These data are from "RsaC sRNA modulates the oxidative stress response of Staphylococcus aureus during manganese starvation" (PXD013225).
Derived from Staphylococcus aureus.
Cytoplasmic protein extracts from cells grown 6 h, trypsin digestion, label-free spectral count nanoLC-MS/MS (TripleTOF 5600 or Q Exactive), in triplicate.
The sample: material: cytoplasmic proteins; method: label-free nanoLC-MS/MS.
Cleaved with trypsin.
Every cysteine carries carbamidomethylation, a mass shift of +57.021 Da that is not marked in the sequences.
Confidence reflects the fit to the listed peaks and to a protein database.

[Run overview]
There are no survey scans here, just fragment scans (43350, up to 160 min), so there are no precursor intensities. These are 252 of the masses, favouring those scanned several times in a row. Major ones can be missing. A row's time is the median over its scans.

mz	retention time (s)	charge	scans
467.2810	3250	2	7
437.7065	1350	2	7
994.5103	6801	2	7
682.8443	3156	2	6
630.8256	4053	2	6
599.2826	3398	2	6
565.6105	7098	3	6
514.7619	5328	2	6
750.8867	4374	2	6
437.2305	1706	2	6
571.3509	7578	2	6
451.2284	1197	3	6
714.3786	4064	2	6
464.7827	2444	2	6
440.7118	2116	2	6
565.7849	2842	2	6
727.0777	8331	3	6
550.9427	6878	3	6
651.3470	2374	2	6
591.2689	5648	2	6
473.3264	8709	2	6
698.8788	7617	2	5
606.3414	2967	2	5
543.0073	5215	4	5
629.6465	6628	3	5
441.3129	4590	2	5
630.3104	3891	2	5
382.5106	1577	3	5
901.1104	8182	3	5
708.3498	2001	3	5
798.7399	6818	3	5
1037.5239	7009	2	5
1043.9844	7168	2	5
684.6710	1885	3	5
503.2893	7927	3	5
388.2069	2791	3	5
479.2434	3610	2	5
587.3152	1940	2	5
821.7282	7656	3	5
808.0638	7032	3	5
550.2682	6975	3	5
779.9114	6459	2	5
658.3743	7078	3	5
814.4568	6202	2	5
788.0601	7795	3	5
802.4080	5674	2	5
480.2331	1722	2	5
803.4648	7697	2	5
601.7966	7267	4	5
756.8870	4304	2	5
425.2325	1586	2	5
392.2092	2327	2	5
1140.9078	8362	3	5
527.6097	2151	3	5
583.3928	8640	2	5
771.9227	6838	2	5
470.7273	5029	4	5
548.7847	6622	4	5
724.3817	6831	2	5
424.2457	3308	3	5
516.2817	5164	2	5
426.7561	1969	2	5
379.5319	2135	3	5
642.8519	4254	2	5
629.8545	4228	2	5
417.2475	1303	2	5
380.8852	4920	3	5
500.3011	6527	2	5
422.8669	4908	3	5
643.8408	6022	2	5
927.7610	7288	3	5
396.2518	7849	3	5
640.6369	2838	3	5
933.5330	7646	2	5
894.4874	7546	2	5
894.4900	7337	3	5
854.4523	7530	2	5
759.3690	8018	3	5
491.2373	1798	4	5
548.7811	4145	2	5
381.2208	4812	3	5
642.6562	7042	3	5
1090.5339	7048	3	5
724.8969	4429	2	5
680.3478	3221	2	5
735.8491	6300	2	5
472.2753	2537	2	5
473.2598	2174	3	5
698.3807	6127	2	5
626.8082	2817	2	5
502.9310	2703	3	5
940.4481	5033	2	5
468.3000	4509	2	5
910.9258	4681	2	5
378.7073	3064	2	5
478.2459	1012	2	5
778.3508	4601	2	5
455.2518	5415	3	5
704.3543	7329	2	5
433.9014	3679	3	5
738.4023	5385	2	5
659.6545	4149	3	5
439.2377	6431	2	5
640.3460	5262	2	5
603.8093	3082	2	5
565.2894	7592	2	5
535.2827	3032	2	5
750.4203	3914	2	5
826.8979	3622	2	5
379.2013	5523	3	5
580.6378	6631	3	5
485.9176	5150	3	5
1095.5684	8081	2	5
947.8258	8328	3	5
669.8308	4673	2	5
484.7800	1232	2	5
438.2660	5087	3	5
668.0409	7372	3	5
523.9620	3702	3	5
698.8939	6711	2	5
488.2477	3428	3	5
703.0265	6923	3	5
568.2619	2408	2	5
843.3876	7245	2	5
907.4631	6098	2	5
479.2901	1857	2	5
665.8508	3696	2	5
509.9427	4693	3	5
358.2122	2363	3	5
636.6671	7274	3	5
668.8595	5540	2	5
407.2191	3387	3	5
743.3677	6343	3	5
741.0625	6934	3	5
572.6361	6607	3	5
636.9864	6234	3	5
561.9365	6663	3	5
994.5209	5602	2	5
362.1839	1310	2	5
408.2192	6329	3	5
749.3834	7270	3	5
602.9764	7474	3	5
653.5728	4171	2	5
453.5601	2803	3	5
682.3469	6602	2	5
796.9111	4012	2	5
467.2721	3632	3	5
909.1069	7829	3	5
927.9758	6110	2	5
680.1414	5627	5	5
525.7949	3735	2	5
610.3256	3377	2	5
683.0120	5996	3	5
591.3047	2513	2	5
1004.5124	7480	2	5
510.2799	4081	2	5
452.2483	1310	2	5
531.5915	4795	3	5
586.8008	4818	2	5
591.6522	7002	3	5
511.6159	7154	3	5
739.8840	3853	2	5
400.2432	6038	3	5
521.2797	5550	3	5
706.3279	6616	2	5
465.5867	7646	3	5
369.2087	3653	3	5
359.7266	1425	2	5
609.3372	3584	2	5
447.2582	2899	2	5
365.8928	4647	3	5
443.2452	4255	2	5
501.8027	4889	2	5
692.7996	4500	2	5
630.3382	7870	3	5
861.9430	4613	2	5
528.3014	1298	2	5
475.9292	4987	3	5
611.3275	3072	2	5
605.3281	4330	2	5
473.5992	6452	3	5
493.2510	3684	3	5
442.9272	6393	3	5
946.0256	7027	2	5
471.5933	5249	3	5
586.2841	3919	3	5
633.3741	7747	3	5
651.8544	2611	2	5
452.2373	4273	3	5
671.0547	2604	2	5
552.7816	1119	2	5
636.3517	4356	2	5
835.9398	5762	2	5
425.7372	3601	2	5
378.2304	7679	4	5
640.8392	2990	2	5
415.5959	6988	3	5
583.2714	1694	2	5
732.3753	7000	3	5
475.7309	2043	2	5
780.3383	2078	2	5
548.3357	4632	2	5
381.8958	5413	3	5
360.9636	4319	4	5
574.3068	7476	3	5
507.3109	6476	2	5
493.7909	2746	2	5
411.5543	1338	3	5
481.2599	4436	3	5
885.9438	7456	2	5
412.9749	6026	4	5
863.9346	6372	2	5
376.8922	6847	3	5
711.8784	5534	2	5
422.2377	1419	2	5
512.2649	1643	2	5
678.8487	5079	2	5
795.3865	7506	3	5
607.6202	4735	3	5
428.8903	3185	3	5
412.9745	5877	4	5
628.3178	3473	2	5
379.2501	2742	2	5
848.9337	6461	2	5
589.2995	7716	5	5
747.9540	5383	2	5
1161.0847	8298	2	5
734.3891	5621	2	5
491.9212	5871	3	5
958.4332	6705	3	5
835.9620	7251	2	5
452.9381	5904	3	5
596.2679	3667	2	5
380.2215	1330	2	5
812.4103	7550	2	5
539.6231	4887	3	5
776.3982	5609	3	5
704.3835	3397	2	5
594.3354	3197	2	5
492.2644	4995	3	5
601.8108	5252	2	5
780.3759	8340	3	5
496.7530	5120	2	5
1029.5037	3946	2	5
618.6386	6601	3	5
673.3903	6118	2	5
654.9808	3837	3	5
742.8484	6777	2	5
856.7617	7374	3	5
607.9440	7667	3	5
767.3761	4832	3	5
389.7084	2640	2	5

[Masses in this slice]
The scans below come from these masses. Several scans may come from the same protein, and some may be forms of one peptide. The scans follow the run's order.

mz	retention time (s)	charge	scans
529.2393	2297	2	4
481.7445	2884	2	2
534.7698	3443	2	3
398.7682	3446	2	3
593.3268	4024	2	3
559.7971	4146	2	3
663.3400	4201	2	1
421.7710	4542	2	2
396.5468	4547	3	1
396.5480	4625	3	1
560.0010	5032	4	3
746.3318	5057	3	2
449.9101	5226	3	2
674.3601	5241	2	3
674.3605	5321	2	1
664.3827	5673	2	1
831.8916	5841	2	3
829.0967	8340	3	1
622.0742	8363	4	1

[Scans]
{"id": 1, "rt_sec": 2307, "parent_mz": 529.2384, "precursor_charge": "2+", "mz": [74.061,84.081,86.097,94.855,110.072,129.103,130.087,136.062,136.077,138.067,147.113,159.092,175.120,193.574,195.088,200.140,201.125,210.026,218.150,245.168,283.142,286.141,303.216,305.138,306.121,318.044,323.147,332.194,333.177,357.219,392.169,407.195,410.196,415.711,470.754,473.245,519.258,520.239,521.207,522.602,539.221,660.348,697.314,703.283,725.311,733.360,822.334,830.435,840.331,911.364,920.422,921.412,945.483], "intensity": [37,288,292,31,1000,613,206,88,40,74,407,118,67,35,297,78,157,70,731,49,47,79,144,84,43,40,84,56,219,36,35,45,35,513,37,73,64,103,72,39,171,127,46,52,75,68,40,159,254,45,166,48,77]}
Likeliest peptide: WAQDHSDAK (probable)
Fragment assignments: [(84.081, "immonium K-NH3"), (110.072, "immonium H"), (129.103, "y1-H2O"), (130.087, "y1-NH3"), (147.113, "y1"), (159.092, "immonium W"), (200.140, "y2-H2O"), (201.125, "y2-NH3"), (218.150, "y2"), (333.177, "y3"), (392.169, "y7-NH3 2+"), (520.239, "precursor-H2O 2+"), (840.331, "b7"), (911.364, "b8")]

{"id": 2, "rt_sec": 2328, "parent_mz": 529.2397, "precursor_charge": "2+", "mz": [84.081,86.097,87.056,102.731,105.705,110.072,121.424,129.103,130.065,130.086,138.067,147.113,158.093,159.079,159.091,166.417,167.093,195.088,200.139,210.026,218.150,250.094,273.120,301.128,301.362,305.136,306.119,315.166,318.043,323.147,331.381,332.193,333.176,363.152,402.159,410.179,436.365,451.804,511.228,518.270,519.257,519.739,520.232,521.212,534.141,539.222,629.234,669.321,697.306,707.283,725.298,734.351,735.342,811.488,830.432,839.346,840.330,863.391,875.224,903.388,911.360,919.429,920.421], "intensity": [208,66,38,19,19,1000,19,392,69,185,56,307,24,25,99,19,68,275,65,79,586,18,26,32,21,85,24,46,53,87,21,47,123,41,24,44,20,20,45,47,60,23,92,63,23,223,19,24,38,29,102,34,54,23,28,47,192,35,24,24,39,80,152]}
The same precursor as scan 1 and at about the same time. The peaks in common include that scan's b7, b8, y1, y2 and y3.
Likeliest peptide: WAQDHSDAK (likely)
Fragment assignments: [(84.081, "immonium K-NH3"), (110.072, "immonium H"), (129.103, "y1-H2O"), (130.086, "y1-NH3"), (147.113, "y1"), (159.091, "immonium W"), (200.139, "y2-H2O"), (218.150, "y2"), (315.166, "y3-H2O"), (333.176, "y3"), (363.152, "b6 2+"), (520.232, "precursor-H2O 2+"), (697.306, "a6"), (707.283, "b6-H2O"), (725.298, "b6"), (840.330, "b7"), (911.360, "b8")]
Probable second peptide in the scan: HGQSEWNAK (2+, m/z 528.75): b2 195.088, b3 323.147, y3 332.193, b4 410.179, y4 518.270, b5 539.222, b7 839.346, y8 919.429

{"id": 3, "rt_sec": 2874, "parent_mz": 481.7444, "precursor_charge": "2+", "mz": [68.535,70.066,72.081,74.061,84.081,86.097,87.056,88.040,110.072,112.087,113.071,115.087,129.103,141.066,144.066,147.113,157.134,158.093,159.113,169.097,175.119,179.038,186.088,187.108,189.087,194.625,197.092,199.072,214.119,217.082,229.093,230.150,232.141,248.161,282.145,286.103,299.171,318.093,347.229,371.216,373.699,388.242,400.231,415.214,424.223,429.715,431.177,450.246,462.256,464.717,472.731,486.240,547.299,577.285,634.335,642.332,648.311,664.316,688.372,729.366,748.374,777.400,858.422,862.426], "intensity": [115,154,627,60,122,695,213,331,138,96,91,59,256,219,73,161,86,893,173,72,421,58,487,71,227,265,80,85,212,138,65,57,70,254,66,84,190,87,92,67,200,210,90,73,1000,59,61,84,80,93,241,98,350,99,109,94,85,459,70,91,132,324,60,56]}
Likeliest peptide: NALSDDVTK (confident)
Fragment assignments: [(72.081, "immonium V"), (74.061, "immonium T"), (84.081, "immonium K-NH3"), (86.097, "immonium L/I"), (87.056, "a1"), (88.040, "immonium D"), (129.103, "y1-H2O"), (147.113, "y1"), (158.093, "a2"), (186.088, "b2"), (230.150, "y2-H2O"), (248.161, "y2"), (282.145, "b3-NH3"), (299.171, "b3"), (318.093, "int. SDD"), (347.229, "y3"), (431.177, "int. LSDD"), (462.256, "y4"), (577.285, "y5"), (664.316, "y6"), (777.400, "y7")]

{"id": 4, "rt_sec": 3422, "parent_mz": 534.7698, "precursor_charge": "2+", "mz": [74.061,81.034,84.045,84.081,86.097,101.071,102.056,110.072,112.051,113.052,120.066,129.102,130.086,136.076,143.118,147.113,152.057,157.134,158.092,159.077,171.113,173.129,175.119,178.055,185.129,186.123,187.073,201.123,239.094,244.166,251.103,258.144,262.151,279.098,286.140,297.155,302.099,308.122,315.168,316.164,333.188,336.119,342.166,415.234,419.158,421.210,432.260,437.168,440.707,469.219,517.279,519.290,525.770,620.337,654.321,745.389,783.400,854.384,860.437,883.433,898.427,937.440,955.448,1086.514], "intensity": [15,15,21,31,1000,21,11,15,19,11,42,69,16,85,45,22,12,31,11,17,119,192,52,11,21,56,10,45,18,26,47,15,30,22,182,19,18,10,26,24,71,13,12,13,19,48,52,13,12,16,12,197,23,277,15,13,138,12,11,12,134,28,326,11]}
Likeliest peptide: IGDYTSVGTR (confident)
Fragment assignments: [(74.061, "immonium T"), (86.097, "immonium L/I"), (136.076, "immonium Y"), (143.118, "a2"), (158.092, "y1-NH3"), (159.077, "int. GT"), (171.113, "b2"), (175.119, "y1"), (251.103, "int. DY-CO"), (258.144, "a3"), (279.098, "int. DY"), (286.140, "b3"), (316.164, "y3-NH3"), (333.188, "y3"), (336.119, "int. GDY"), (415.234, "y4-NH3"), (432.260, "y4"), (437.168, "int. GDYT"), (440.707, "y8-H2O 2+"), (469.219, "y9-H2O 2+"), (519.290, "y5"), (525.770, "precursor-H2O 2+"), (620.337, "y6"), (783.400, "y7"), (898.427, "y8"), (937.440, "y9-H2O"), (955.448, "y9")]

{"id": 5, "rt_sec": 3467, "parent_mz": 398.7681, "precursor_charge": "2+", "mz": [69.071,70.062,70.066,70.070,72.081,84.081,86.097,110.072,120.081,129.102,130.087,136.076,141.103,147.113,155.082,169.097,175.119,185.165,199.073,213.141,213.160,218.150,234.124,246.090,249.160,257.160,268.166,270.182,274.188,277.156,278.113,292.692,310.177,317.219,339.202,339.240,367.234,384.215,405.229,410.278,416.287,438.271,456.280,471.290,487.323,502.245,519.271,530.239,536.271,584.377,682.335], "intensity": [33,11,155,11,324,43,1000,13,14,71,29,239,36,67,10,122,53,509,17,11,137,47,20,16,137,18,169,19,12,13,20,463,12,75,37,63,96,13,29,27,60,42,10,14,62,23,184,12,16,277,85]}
Likeliest peptide: VLPAVVAK (confident)
Fragment assignments: [(70.066, "immonium P"), (72.081, "immonium V"), (84.081, "immonium K-NH3"), (86.097, "immonium L/I"), (129.102, "y1-H2O"), (130.087, "y1-NH3"), (141.103, "int. PA-CO"), (147.113, "y1"), (169.097, "int. PA"), (185.165, "a2"), (213.160, "b2"), (218.150, "y2"), (268.166, "int. PAV"), (270.182, "int. AVV"), (292.692, "y6 2+"), (317.219, "y3"), (367.234, "int. PAVV"), (416.287, "y4"), (438.271, "int. PAVVA"), (487.323, "y5"), (584.377, "y6")]

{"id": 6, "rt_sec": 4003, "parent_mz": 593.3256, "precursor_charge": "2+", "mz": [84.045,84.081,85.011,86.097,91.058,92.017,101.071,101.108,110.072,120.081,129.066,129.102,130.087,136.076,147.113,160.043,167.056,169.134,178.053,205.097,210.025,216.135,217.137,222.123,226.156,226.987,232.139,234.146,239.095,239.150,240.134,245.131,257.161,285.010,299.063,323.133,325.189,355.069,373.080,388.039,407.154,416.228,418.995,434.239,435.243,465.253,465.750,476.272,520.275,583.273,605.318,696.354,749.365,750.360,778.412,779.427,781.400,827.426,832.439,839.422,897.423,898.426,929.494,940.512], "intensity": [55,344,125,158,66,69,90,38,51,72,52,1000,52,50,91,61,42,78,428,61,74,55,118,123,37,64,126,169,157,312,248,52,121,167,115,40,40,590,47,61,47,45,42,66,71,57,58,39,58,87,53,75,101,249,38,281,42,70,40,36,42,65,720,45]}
Likeliest peptide: KQPNLEEISK (confident)
Fragment assignments: [(84.045, "immonium E-H2O"), (84.081, "immonium K-NH3"), (86.097, "immonium L/I"), (101.071, "immonium Q"), (101.108, "a1"), (129.102, "y1-H2O"), (130.087, "y1-NH3"), (147.113, "y1"), (216.135, "y2-H2O"), (234.146, "y2"), (239.150, "b2-H2O"), (240.134, "b2-NH3"), (257.161, "b2"), (325.189, "int. PNL"), (465.253, "y8 2+"), (465.750, "y8 2+ iso1"), (476.272, "y4"), (520.275, "b9 2+"), (583.273, "int. PNLEE"), (605.318, "y5"), (696.354, "int. PNLEEI"), (832.439, "y7"), (839.422, "b7"), (929.494, "y8")]

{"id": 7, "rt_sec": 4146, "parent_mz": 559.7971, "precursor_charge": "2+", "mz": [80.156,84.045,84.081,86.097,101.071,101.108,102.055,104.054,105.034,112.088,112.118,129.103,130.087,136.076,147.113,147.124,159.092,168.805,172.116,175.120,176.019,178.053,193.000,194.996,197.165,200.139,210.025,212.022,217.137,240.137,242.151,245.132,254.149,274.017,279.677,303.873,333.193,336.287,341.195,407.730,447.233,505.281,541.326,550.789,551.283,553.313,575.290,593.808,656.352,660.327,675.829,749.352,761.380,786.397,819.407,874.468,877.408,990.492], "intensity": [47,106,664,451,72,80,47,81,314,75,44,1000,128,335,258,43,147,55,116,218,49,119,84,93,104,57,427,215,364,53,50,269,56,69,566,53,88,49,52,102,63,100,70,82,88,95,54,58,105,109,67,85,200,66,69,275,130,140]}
Likeliest peptide: KLQEDATWK (confident)
Fragment assignments: [(84.045, "immonium E-H2O"), (84.081, "immonium K-NH3"), (86.097, "immonium L/I"), (101.071, "immonium Q"), (101.108, "a1"), (102.055, "immonium E"), (129.103, "y1-H2O"), (130.087, "y1-NH3"), (147.113, "y1"), (159.092, "immonium W"), (333.193, "y2"), (505.281, "y4"), (550.789, "precursor-H2O 2+"), (551.283, "precursor-NH3 2+"), (749.352, "y6"), (786.397, "b7"), (877.408, "y7"), (990.492, "y8")]

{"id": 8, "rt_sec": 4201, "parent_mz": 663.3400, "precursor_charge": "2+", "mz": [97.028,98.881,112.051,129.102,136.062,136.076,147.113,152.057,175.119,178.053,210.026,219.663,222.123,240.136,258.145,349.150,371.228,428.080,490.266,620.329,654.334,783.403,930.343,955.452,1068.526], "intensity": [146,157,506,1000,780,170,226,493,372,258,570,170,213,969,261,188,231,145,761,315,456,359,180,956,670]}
Compared with scan 4, this peptide measures about 257.14 Da heavier. The peaks in common include scan 4's y1, y6, y7 and y9.
Likeliest peptide: EKIGDYTSVGTR (probable)
Fragment assignments: [(136.076, "immonium Y"), (175.119, "y1"), (240.136, "b2-H2O"), (258.145, "b2"), (371.228, "b3"), (620.329, "y6"), (654.334, "precursor-H2O 2+"), (783.403, "y7"), (955.452, "y9"), (1068.526, "y10")]

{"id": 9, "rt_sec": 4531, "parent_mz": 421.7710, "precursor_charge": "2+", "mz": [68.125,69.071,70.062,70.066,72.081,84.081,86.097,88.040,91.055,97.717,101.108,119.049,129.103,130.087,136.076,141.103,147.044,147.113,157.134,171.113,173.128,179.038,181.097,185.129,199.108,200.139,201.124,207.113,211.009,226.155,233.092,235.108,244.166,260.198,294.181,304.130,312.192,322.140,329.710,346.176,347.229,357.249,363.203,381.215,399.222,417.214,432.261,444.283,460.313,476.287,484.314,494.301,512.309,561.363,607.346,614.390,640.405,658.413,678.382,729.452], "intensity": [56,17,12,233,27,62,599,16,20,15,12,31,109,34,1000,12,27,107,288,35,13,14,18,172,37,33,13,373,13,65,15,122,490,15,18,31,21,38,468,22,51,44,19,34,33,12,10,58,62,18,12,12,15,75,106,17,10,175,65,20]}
Likeliest peptide: IAPTLSLK (confident)
Fragment assignments: [(70.066, "immonium P"), (84.081, "immonium K-NH3"), (86.097, "immonium L/I"), (101.108, "immonium K"), (129.103, "y1-H2O"), (130.087, "y1-NH3"), (147.113, "y1"), (157.134, "a2"), (171.113, "int. PT-CO"), (173.128, "int. LS-CO"), (181.097, "int. PT-H2O"), (185.129, "b2"), (199.108, "int. PT"), (201.124, "int. LS"), (260.198, "y2"), (294.181, "int. PTL-H2O"), (312.192, "int. PTL"), (329.710, "y6 2+"), (347.229, "y3"), (399.222, "int. PTLS"), (460.313, "y4"), (512.309, "int. PTLSL"), (561.363, "y5"), (640.405, "y6-H2O"), (658.413, "y6"), (729.452, "y7")]
Probable second peptide in the scan: YAYSLPK (2+, m/z 421.23): b2 235.108, y2 244.166, y3 357.249, y4 444.283, y5 607.346, y6 678.382

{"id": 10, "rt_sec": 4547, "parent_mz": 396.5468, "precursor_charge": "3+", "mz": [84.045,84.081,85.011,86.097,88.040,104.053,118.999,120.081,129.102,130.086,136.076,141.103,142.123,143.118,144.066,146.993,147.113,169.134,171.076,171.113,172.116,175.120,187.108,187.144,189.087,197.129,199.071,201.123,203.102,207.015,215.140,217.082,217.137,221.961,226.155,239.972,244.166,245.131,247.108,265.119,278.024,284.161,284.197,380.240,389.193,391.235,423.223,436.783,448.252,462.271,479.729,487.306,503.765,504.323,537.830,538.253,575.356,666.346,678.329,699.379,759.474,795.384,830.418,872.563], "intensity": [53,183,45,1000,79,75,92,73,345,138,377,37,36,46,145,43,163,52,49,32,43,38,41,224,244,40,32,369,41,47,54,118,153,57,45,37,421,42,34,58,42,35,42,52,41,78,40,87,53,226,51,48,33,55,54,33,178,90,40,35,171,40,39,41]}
Likeliest peptide: ISLQM[+15.9949]HAFPK (likely)
Fragment assignments: [(84.045, "immonium Q-NH3"), (84.081, "immonium K-NH3"), (86.097, "immonium L/I"), (104.053, "immonium M"), (120.081, "immonium F"), (129.102, "y1-H2O"), (130.086, "y1-NH3"), (147.113, "y1"), (201.123, "b2"), (226.155, "y2-H2O"), (244.166, "y2"), (391.235, "y3"), (462.271, "y4")]

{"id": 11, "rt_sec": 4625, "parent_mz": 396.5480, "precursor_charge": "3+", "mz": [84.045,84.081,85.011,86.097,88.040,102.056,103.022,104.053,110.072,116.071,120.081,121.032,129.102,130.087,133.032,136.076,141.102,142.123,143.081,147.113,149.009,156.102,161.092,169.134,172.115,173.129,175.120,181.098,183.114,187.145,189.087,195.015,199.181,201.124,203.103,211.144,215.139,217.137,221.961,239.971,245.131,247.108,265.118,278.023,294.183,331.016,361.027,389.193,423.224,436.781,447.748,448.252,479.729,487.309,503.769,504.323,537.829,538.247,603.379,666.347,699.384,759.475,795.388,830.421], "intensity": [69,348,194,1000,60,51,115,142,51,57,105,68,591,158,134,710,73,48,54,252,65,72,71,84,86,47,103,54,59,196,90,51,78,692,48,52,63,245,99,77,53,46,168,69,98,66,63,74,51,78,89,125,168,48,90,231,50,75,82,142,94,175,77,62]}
Likeliest peptide: MIIMTDHAKK (probable)
Fragment assignments: [(84.081, "immonium K-NH3"), (86.097, "immonium L/I"), (88.040, "immonium D"), (104.053, "immonium M"), (110.072, "immonium H"), (129.102, "y1-H2O"), (130.087, "y1-NH3"), (147.113, "y1"), (217.137, "a2"), (245.131, "b2"), (699.384, "y6"), (830.421, "y7")]
Probable second peptide in the scan: DIYEKDFEK (3+, m/z 396.19): y3 423.224, y4 538.247, y5 666.347, y6 795.388

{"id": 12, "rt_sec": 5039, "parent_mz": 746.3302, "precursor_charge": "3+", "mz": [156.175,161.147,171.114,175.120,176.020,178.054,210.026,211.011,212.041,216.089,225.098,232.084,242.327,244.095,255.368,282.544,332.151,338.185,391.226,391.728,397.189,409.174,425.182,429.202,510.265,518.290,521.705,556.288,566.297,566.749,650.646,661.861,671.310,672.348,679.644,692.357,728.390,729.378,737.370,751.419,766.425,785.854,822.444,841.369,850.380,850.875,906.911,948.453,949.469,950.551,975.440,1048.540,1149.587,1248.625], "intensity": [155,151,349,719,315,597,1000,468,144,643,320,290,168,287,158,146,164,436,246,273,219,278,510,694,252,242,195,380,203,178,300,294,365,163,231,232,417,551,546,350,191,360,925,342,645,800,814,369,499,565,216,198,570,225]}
Likeliest peptide: AESHLENDDDNTDIHRAER (probable)
Fragment assignments: [(175.120, "y1"), (338.185, "int. SHL"), (391.226, "y6 2+"), (425.182, "b4"), (556.288, "y9 2+"), (671.310, "y11 2+"), (679.644, "y17 3+"), (785.854, "y13 2+"), (841.369, "y14-H2O 2+"), (850.380, "y14 2+"), (850.875, "y14 2+ iso1"), (906.911, "y15 2+"), (975.440, "y16 2+")]

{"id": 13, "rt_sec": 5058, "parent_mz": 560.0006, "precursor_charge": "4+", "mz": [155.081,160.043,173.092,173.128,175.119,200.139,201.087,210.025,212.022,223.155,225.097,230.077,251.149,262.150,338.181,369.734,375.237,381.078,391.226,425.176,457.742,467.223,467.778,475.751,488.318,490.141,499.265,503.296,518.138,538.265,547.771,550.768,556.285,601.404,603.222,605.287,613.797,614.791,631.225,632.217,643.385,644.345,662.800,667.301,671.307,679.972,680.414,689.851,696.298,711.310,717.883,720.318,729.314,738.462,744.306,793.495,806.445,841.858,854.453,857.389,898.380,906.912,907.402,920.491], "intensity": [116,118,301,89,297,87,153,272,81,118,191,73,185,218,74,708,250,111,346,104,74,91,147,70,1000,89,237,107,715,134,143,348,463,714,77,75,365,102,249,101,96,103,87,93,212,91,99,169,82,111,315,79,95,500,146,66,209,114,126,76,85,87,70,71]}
The same neutral mass as scan 12, at another charge and at about the same time. The peaks in common include that scan's b4, y1, y6 2+, y9 2+, y11 2+ and y15 2+.
Likeliest peptide: AESHLENDDDNTDIHRAER (confident)
Fragment assignments: [(173.092, "a2"), (175.119, "y1"), (201.087, "b2"), (338.181, "int. SHL"), (391.226, "y6 2+"), (425.176, "b4"), (467.223, "int. ESHL"), (499.265, "y8 2+"), (538.265, "b5"), (547.771, "y9-NH3 2+"), (556.285, "y9 2+"), (605.287, "y10-NH3 2+"), (613.797, "y10 2+"), (662.800, "y11-NH3 2+"), (667.301, "b6"), (671.307, "y11 2+"), (720.318, "y12-NH3 2+"), (841.858, "y14-NH3 2+"), (906.912, "y15 2+")]

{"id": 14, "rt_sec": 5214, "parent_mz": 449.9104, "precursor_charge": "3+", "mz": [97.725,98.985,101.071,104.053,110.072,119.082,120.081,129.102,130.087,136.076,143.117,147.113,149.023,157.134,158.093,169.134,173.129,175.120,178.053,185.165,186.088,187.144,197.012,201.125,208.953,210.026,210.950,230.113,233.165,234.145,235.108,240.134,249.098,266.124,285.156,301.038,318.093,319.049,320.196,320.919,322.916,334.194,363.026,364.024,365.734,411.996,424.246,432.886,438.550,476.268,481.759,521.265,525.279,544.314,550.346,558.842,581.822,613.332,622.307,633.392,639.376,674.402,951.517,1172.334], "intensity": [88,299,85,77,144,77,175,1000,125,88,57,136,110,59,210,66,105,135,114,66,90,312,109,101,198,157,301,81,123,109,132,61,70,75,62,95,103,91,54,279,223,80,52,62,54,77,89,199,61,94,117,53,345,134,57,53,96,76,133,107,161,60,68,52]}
Compared with scan 3, this peptide measures about 385.24 Da heavier. Recurring here: that scan's b2 and y1. Shifted by that mass: scan 3's y2 to 633.392 (y6 here).
Likeliest peptide: NALSDDVTKGLSK (confident)
Fragment assignments: [(129.102, "y1-H2O"), (130.087, "y1-NH3"), (147.113, "y1"), (158.093, "a2"), (186.088, "b2"), (234.145, "y2"), (424.246, "y8 2+"), (481.759, "y9 2+"), (525.279, "y10 2+"), (581.822, "y11 2+"), (633.392, "y6")]

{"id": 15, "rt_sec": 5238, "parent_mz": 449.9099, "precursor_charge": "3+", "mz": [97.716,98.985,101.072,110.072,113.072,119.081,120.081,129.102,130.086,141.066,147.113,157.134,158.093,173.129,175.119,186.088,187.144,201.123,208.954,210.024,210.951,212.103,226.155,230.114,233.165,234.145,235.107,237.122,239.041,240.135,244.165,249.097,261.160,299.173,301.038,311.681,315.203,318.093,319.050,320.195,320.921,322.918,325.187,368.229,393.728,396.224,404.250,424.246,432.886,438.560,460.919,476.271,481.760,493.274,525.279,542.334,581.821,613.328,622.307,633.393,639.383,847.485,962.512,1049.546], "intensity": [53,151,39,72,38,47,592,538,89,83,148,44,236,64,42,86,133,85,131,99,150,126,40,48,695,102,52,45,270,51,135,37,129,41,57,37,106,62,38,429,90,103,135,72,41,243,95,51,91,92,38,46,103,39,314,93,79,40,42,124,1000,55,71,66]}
Same precursor as scan 14 and at about the same time. Recurring here: scan 14's b2, y1, y2, y6, y8 2+, y9 2+, y10 2+ and y11 2+.
Likeliest peptide: NALSDDVTKGLSK (confident)
Fragment assignments: [(129.102, "y1-H2O"), (130.086, "y1-NH3"), (147.113, "y1"), (158.093, "a2"), (186.088, "b2"), (234.145, "y2"), (299.173, "b3"), (404.250, "y4"), (424.246, "y8 2+"), (481.760, "y9 2+"), (525.279, "y10 2+"), (581.821, "y11 2+"), (633.393, "y6"), (847.485, "y8"), (962.512, "y9"), (1049.546, "y10")]

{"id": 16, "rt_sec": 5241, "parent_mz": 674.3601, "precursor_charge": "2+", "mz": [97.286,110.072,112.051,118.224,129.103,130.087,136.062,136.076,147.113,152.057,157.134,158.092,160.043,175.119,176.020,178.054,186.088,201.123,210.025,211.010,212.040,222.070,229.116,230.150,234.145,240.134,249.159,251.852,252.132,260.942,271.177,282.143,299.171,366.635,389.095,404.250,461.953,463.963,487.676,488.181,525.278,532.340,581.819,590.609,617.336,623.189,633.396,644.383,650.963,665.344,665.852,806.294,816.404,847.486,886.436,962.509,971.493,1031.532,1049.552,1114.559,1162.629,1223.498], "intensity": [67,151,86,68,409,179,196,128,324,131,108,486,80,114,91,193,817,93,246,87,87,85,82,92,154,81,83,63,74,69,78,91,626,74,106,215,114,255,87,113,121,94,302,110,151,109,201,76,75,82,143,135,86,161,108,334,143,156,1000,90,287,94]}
Same neutral mass as scan 15, in a different charge state and at about the same time. Recurring here: scan 15's y2, y4, y6, y8, y9, y10, y10 2+ and y11 2+.
Likeliest peptide: NALSDDVTKGLSK (confident)
Fragment assignments: [(129.103, "y1-H2O"), (130.087, "y1-NH3"), (147.113, "y1"), (158.092, "a2"), (186.088, "b2"), (201.123, "int. LS"), (230.150, "int. TK"), (234.145, "y2"), (271.177, "a3"), (282.143, "b3-NH3"), (299.171, "b3"), (404.250, "y4"), (525.278, "y10 2+"), (532.340, "y5"), (581.819, "y11 2+"), (617.336, "y12 2+"), (633.396, "y6"), (665.344, "precursor-H2O 2+"), (665.852, "precursor-NH3 2+"), (847.486, "y8"), (962.509, "y9"), (1031.532, "y10-H2O"), (1049.552, "y10"), (1114.559, "b11"), (1162.629, "y11")]

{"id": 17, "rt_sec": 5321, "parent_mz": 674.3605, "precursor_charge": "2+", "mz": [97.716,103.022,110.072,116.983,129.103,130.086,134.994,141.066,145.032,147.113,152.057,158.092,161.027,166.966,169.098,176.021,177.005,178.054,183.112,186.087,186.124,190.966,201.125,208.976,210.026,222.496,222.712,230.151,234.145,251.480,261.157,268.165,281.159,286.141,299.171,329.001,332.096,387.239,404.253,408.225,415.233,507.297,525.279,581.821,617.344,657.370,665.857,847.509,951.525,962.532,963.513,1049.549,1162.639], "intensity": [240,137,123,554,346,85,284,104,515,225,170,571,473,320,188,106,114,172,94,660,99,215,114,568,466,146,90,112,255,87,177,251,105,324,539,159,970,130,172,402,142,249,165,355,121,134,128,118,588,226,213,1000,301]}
Same precursor as scan 16. Recurring here: that scan's y1, y2, y4, y10, y10 2+, y11, y11 2+ and y12 2+.
Likeliest peptide: NALSDDVTKGLSK (confident)
Fragment assignments: [(129.103, "y1-H2O"), (130.086, "y1-NH3"), (147.113, "y1"), (158.092, "a2"), (186.087, "b2"), (234.145, "y2"), (281.159, "b3-H2O"), (299.171, "b3"), (404.253, "y4"), (525.279, "y10 2+"), (581.821, "y11 2+"), (617.344, "y12 2+"), (665.857, "precursor-NH3 2+"), (962.532, "y9"), (1049.549, "y10"), (1162.639, "y11")]

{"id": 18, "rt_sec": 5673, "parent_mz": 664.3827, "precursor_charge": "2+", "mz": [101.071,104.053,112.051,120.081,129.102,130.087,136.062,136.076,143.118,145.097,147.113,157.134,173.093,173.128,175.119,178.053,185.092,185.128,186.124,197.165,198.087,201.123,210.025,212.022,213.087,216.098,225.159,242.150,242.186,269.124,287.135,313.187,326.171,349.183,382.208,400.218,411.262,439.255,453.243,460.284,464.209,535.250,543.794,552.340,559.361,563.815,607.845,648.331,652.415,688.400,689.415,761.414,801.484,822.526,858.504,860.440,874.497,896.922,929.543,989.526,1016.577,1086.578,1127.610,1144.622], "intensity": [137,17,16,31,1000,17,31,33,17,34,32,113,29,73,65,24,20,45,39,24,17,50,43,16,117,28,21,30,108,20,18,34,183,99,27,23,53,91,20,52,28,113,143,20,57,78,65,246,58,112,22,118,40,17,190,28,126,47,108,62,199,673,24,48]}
Likeliest peptide: LKPDLIIADSSR (confident)
Fragment assignments: [(175.119, "y1"), (225.159, "b2-NH3"), (242.186, "b2"), (326.171, "int. PDL"), (349.183, "y3"), (439.255, "int. PDLI"), (464.209, "y4"), (535.250, "y5"), (543.794, "y10 2+"), (552.340, "int. PDLII"), (607.845, "y11 2+"), (648.331, "y6"), (761.414, "y7"), (874.497, "y8"), (989.526, "y9"), (1086.578, "y10")]
Probable second peptide in the scan: ALQSAGLEVTAIR (2+, m/z 664.88): b2 185.128, b3 313.187, b4 400.218, y4 460.284, y6 688.400, y7 801.484, y8 858.504, y9 929.543, y10 1016.577

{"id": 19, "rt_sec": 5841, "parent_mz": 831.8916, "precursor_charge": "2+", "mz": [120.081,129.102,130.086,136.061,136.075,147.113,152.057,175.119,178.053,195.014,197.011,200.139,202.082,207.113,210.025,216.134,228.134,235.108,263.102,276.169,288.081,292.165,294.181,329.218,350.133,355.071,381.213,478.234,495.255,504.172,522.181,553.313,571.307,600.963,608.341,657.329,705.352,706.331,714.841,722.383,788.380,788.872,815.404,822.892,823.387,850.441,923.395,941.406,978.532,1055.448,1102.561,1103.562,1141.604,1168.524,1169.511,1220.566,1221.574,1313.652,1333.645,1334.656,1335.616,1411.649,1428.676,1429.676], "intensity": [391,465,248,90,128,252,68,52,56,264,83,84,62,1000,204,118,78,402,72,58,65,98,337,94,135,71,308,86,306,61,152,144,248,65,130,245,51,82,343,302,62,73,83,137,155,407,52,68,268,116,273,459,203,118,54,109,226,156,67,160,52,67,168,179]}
Likeliest peptide: SFDGDYKQNINSFK (confident)
Fragment assignments: [(120.081, "immonium F"), (129.102, "y1-H2O"), (130.086, "y1-NH3"), (136.075, "immonium Y"), (147.113, "y1"), (200.139, "int. NI-CO"), (202.082, "int. NS"), (207.113, "a2"), (228.134, "int. NI"), (235.108, "b2"), (263.102, "int. FD"), (276.169, "y2-H2O"), (288.081, "int. DGD"), (292.165, "int. YK"), (294.181, "y2"), (350.133, "b3"), (381.213, "y3"), (478.234, "y4-NH3"), (495.255, "y4"), (504.172, "b5-H2O"), (522.181, "b5"), (571.307, "y9 2+"), (608.341, "y5"), (657.329, "y11 2+"), (705.352, "y6-NH3"), (706.331, "y12-NH3 2+"), (714.841, "y12 2+"), (722.383, "y6"), (788.380, "y13 2+"), (822.892, "precursor-H2O 2+"), (823.387, "precursor-NH3 2+"), (850.441, "y7"), (923.395, "b8-H2O"), (941.406, "b8"), (978.532, "y8"), (1055.448, "b9"), (1141.604, "y9"), (1168.524, "b10"), (1313.652, "y11"), (1411.649, "y12-NH3"), (1428.676, "y12"), (1429.676, "y12 iso1")]

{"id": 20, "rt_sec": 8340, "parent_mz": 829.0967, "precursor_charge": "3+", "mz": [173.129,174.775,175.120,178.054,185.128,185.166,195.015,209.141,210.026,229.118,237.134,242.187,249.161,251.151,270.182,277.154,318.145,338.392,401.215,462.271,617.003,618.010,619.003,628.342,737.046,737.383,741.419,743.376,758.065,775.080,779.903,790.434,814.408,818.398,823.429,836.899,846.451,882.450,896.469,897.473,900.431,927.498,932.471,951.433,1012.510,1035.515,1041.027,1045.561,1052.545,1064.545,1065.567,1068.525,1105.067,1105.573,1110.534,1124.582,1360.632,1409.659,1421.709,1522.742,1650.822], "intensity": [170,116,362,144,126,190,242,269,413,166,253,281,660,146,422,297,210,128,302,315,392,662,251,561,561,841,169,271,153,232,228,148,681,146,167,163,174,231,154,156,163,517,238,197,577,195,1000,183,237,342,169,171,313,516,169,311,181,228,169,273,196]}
Likeliest peptide: YLKGPYLQLDTEHLADLNPER (confident)
Fragment assignments: [(175.120, "y1"), (185.128, "int. LA"), (229.118, "int. LD"), (242.187, "int. LK"), (249.161, "a2"), (251.151, "int. HL"), (277.154, "b2"), (318.145, "int. GPY"), (401.215, "y3"), (462.271, "b4"), (628.342, "y5"), (737.046, "y19 3+"), (737.383, "y19 3+ iso1"), (743.376, "y6"), (779.903, "b13 2+"), (814.408, "y7"), (823.429, "precursor-NH3 3+"), (882.450, "y15 2+"), (927.498, "y8"), (1012.510, "y17 2+"), (1041.027, "y18 2+"), (1064.545, "y9"), (1105.067, "y19 2+"), (1105.573, "y19 2+ iso1"), (1409.659, "y12"), (1421.709, "b12"), (1522.742, "y13"), (1650.822, "y14")]

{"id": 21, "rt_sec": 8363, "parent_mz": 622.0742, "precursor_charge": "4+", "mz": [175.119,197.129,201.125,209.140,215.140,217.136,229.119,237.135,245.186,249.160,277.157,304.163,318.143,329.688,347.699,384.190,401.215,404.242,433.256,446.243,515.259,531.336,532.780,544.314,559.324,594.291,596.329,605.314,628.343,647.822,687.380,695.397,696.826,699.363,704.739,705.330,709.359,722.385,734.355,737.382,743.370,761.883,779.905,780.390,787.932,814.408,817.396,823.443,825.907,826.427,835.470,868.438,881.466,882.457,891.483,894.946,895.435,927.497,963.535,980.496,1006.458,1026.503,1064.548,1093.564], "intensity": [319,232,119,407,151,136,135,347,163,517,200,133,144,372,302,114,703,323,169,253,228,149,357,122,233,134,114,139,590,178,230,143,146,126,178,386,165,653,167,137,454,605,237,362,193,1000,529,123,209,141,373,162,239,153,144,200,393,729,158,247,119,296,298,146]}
Same neutral mass as scan 20, in a different charge state and at about the same time. Recurring here: that scan's y1, y3, y5, y6, y7, y8, y9 and y15 2+.
Likeliest peptide: YLKGPYLQLDTEHLADLNPER (confident)
Fragment assignments: [(175.119, "y1"), (201.125, "int. LD-CO"), (229.119, "int. LD"), (249.160, "a2"), (277.157, "b2"), (304.163, "y2"), (384.190, "y3-NH3"), (401.215, "y3"), (446.243, "int. KGPY"), (515.259, "y4"), (532.780, "y9 2+"), (559.324, "b5"), (596.329, "b10 2+"), (628.343, "y5"), (647.822, "y11 2+"), (696.826, "y12-NH3 2+"), (705.330, "y12 2+"), (722.385, "b6"), (743.370, "y6"), (761.883, "y13 2+"), (779.905, "b13 2+"), (814.408, "y7"), (817.396, "y14-NH3 2+"), (825.907, "y14 2+"), (835.470, "b7"), (882.457, "y15 2+"), (927.497, "y8"), (963.535, "b8"), (1064.548, "y9")]

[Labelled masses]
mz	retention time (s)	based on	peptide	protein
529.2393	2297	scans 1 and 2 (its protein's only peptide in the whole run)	WAQDHSDAK	pstS (rests on one peptide)
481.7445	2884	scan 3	NALSDDVTK	Iron citrate ABC transporter substrate-binding protein (A0A641A761)
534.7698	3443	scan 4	IGDYTSVGTR	Iron citrate ABC transporter substrate-binding protein (A0A641A761)
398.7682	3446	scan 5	VLPAVVAK	Iron citrate ABC transporter substrate-binding protein (A0A641A761)
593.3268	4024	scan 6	KQPNLEEISK	Iron citrate ABC transporter substrate-binding protein (A0A641A761)
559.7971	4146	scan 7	KLQEDATWK	Iron citrate ABC transporter substrate-binding protein (A0A641A761)
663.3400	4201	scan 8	EKIGDYTSVGTR	Iron citrate ABC transporter substrate-binding protein (A0A641A761)
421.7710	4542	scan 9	IAPTLSLK	Iron citrate ABC transporter substrate-binding protein (A0A641A761)
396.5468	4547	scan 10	ISLQM[+15.9949]HAFPK (uncertain)	-
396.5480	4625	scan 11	MIIMTDHAKK	Iron citrate ABC transporter substrate-binding protein (A0A641A761)
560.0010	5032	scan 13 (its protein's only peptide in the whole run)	AESHLENDDDNTDIHRAER	atpC (rests on one peptide)
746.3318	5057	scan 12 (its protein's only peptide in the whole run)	AESHLENDDDNTDIHRAER	atpC (rests on one peptide)
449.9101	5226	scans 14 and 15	NALSDDVTKGLSK	Iron citrate ABC transporter substrate-binding protein (A0A641A761)
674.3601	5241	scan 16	NALSDDVTKGLSK	Iron citrate ABC transporter substrate-binding protein (A0A641A761)
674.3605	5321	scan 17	NALSDDVTKGLSK	Iron citrate ABC transporter substrate-binding protein (A0A641A761)
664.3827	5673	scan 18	LKPDLIIADSSR	Iron citrate ABC transporter substrate-binding protein (A0A641A761)
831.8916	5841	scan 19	SFDGDYKQNINSFK	Iron citrate ABC transporter substrate-binding protein (A0A641A761)
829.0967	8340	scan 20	YLKGPYLQLDTEHLADLNPER	Iron citrate ABC transporter substrate-binding protein (A0A641A761)
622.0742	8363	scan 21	YLKGPYLQLDTEHLADLNPER	Iron citrate ABC transporter substrate-binding protein (A0A641A761)

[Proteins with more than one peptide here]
- Scans 3, 4, 5, 6, 7, 8, 9, 11, 14, 15, 16, 17, 18, 19, 20 and 21: 12 peptides of Iron citrate ABC transporter substrate-binding protein (D7S40_09445, A0A641A761). These scans cover residues 93-126, 137-158, 196-203, 226-269 and 276-284 of its 327 residues.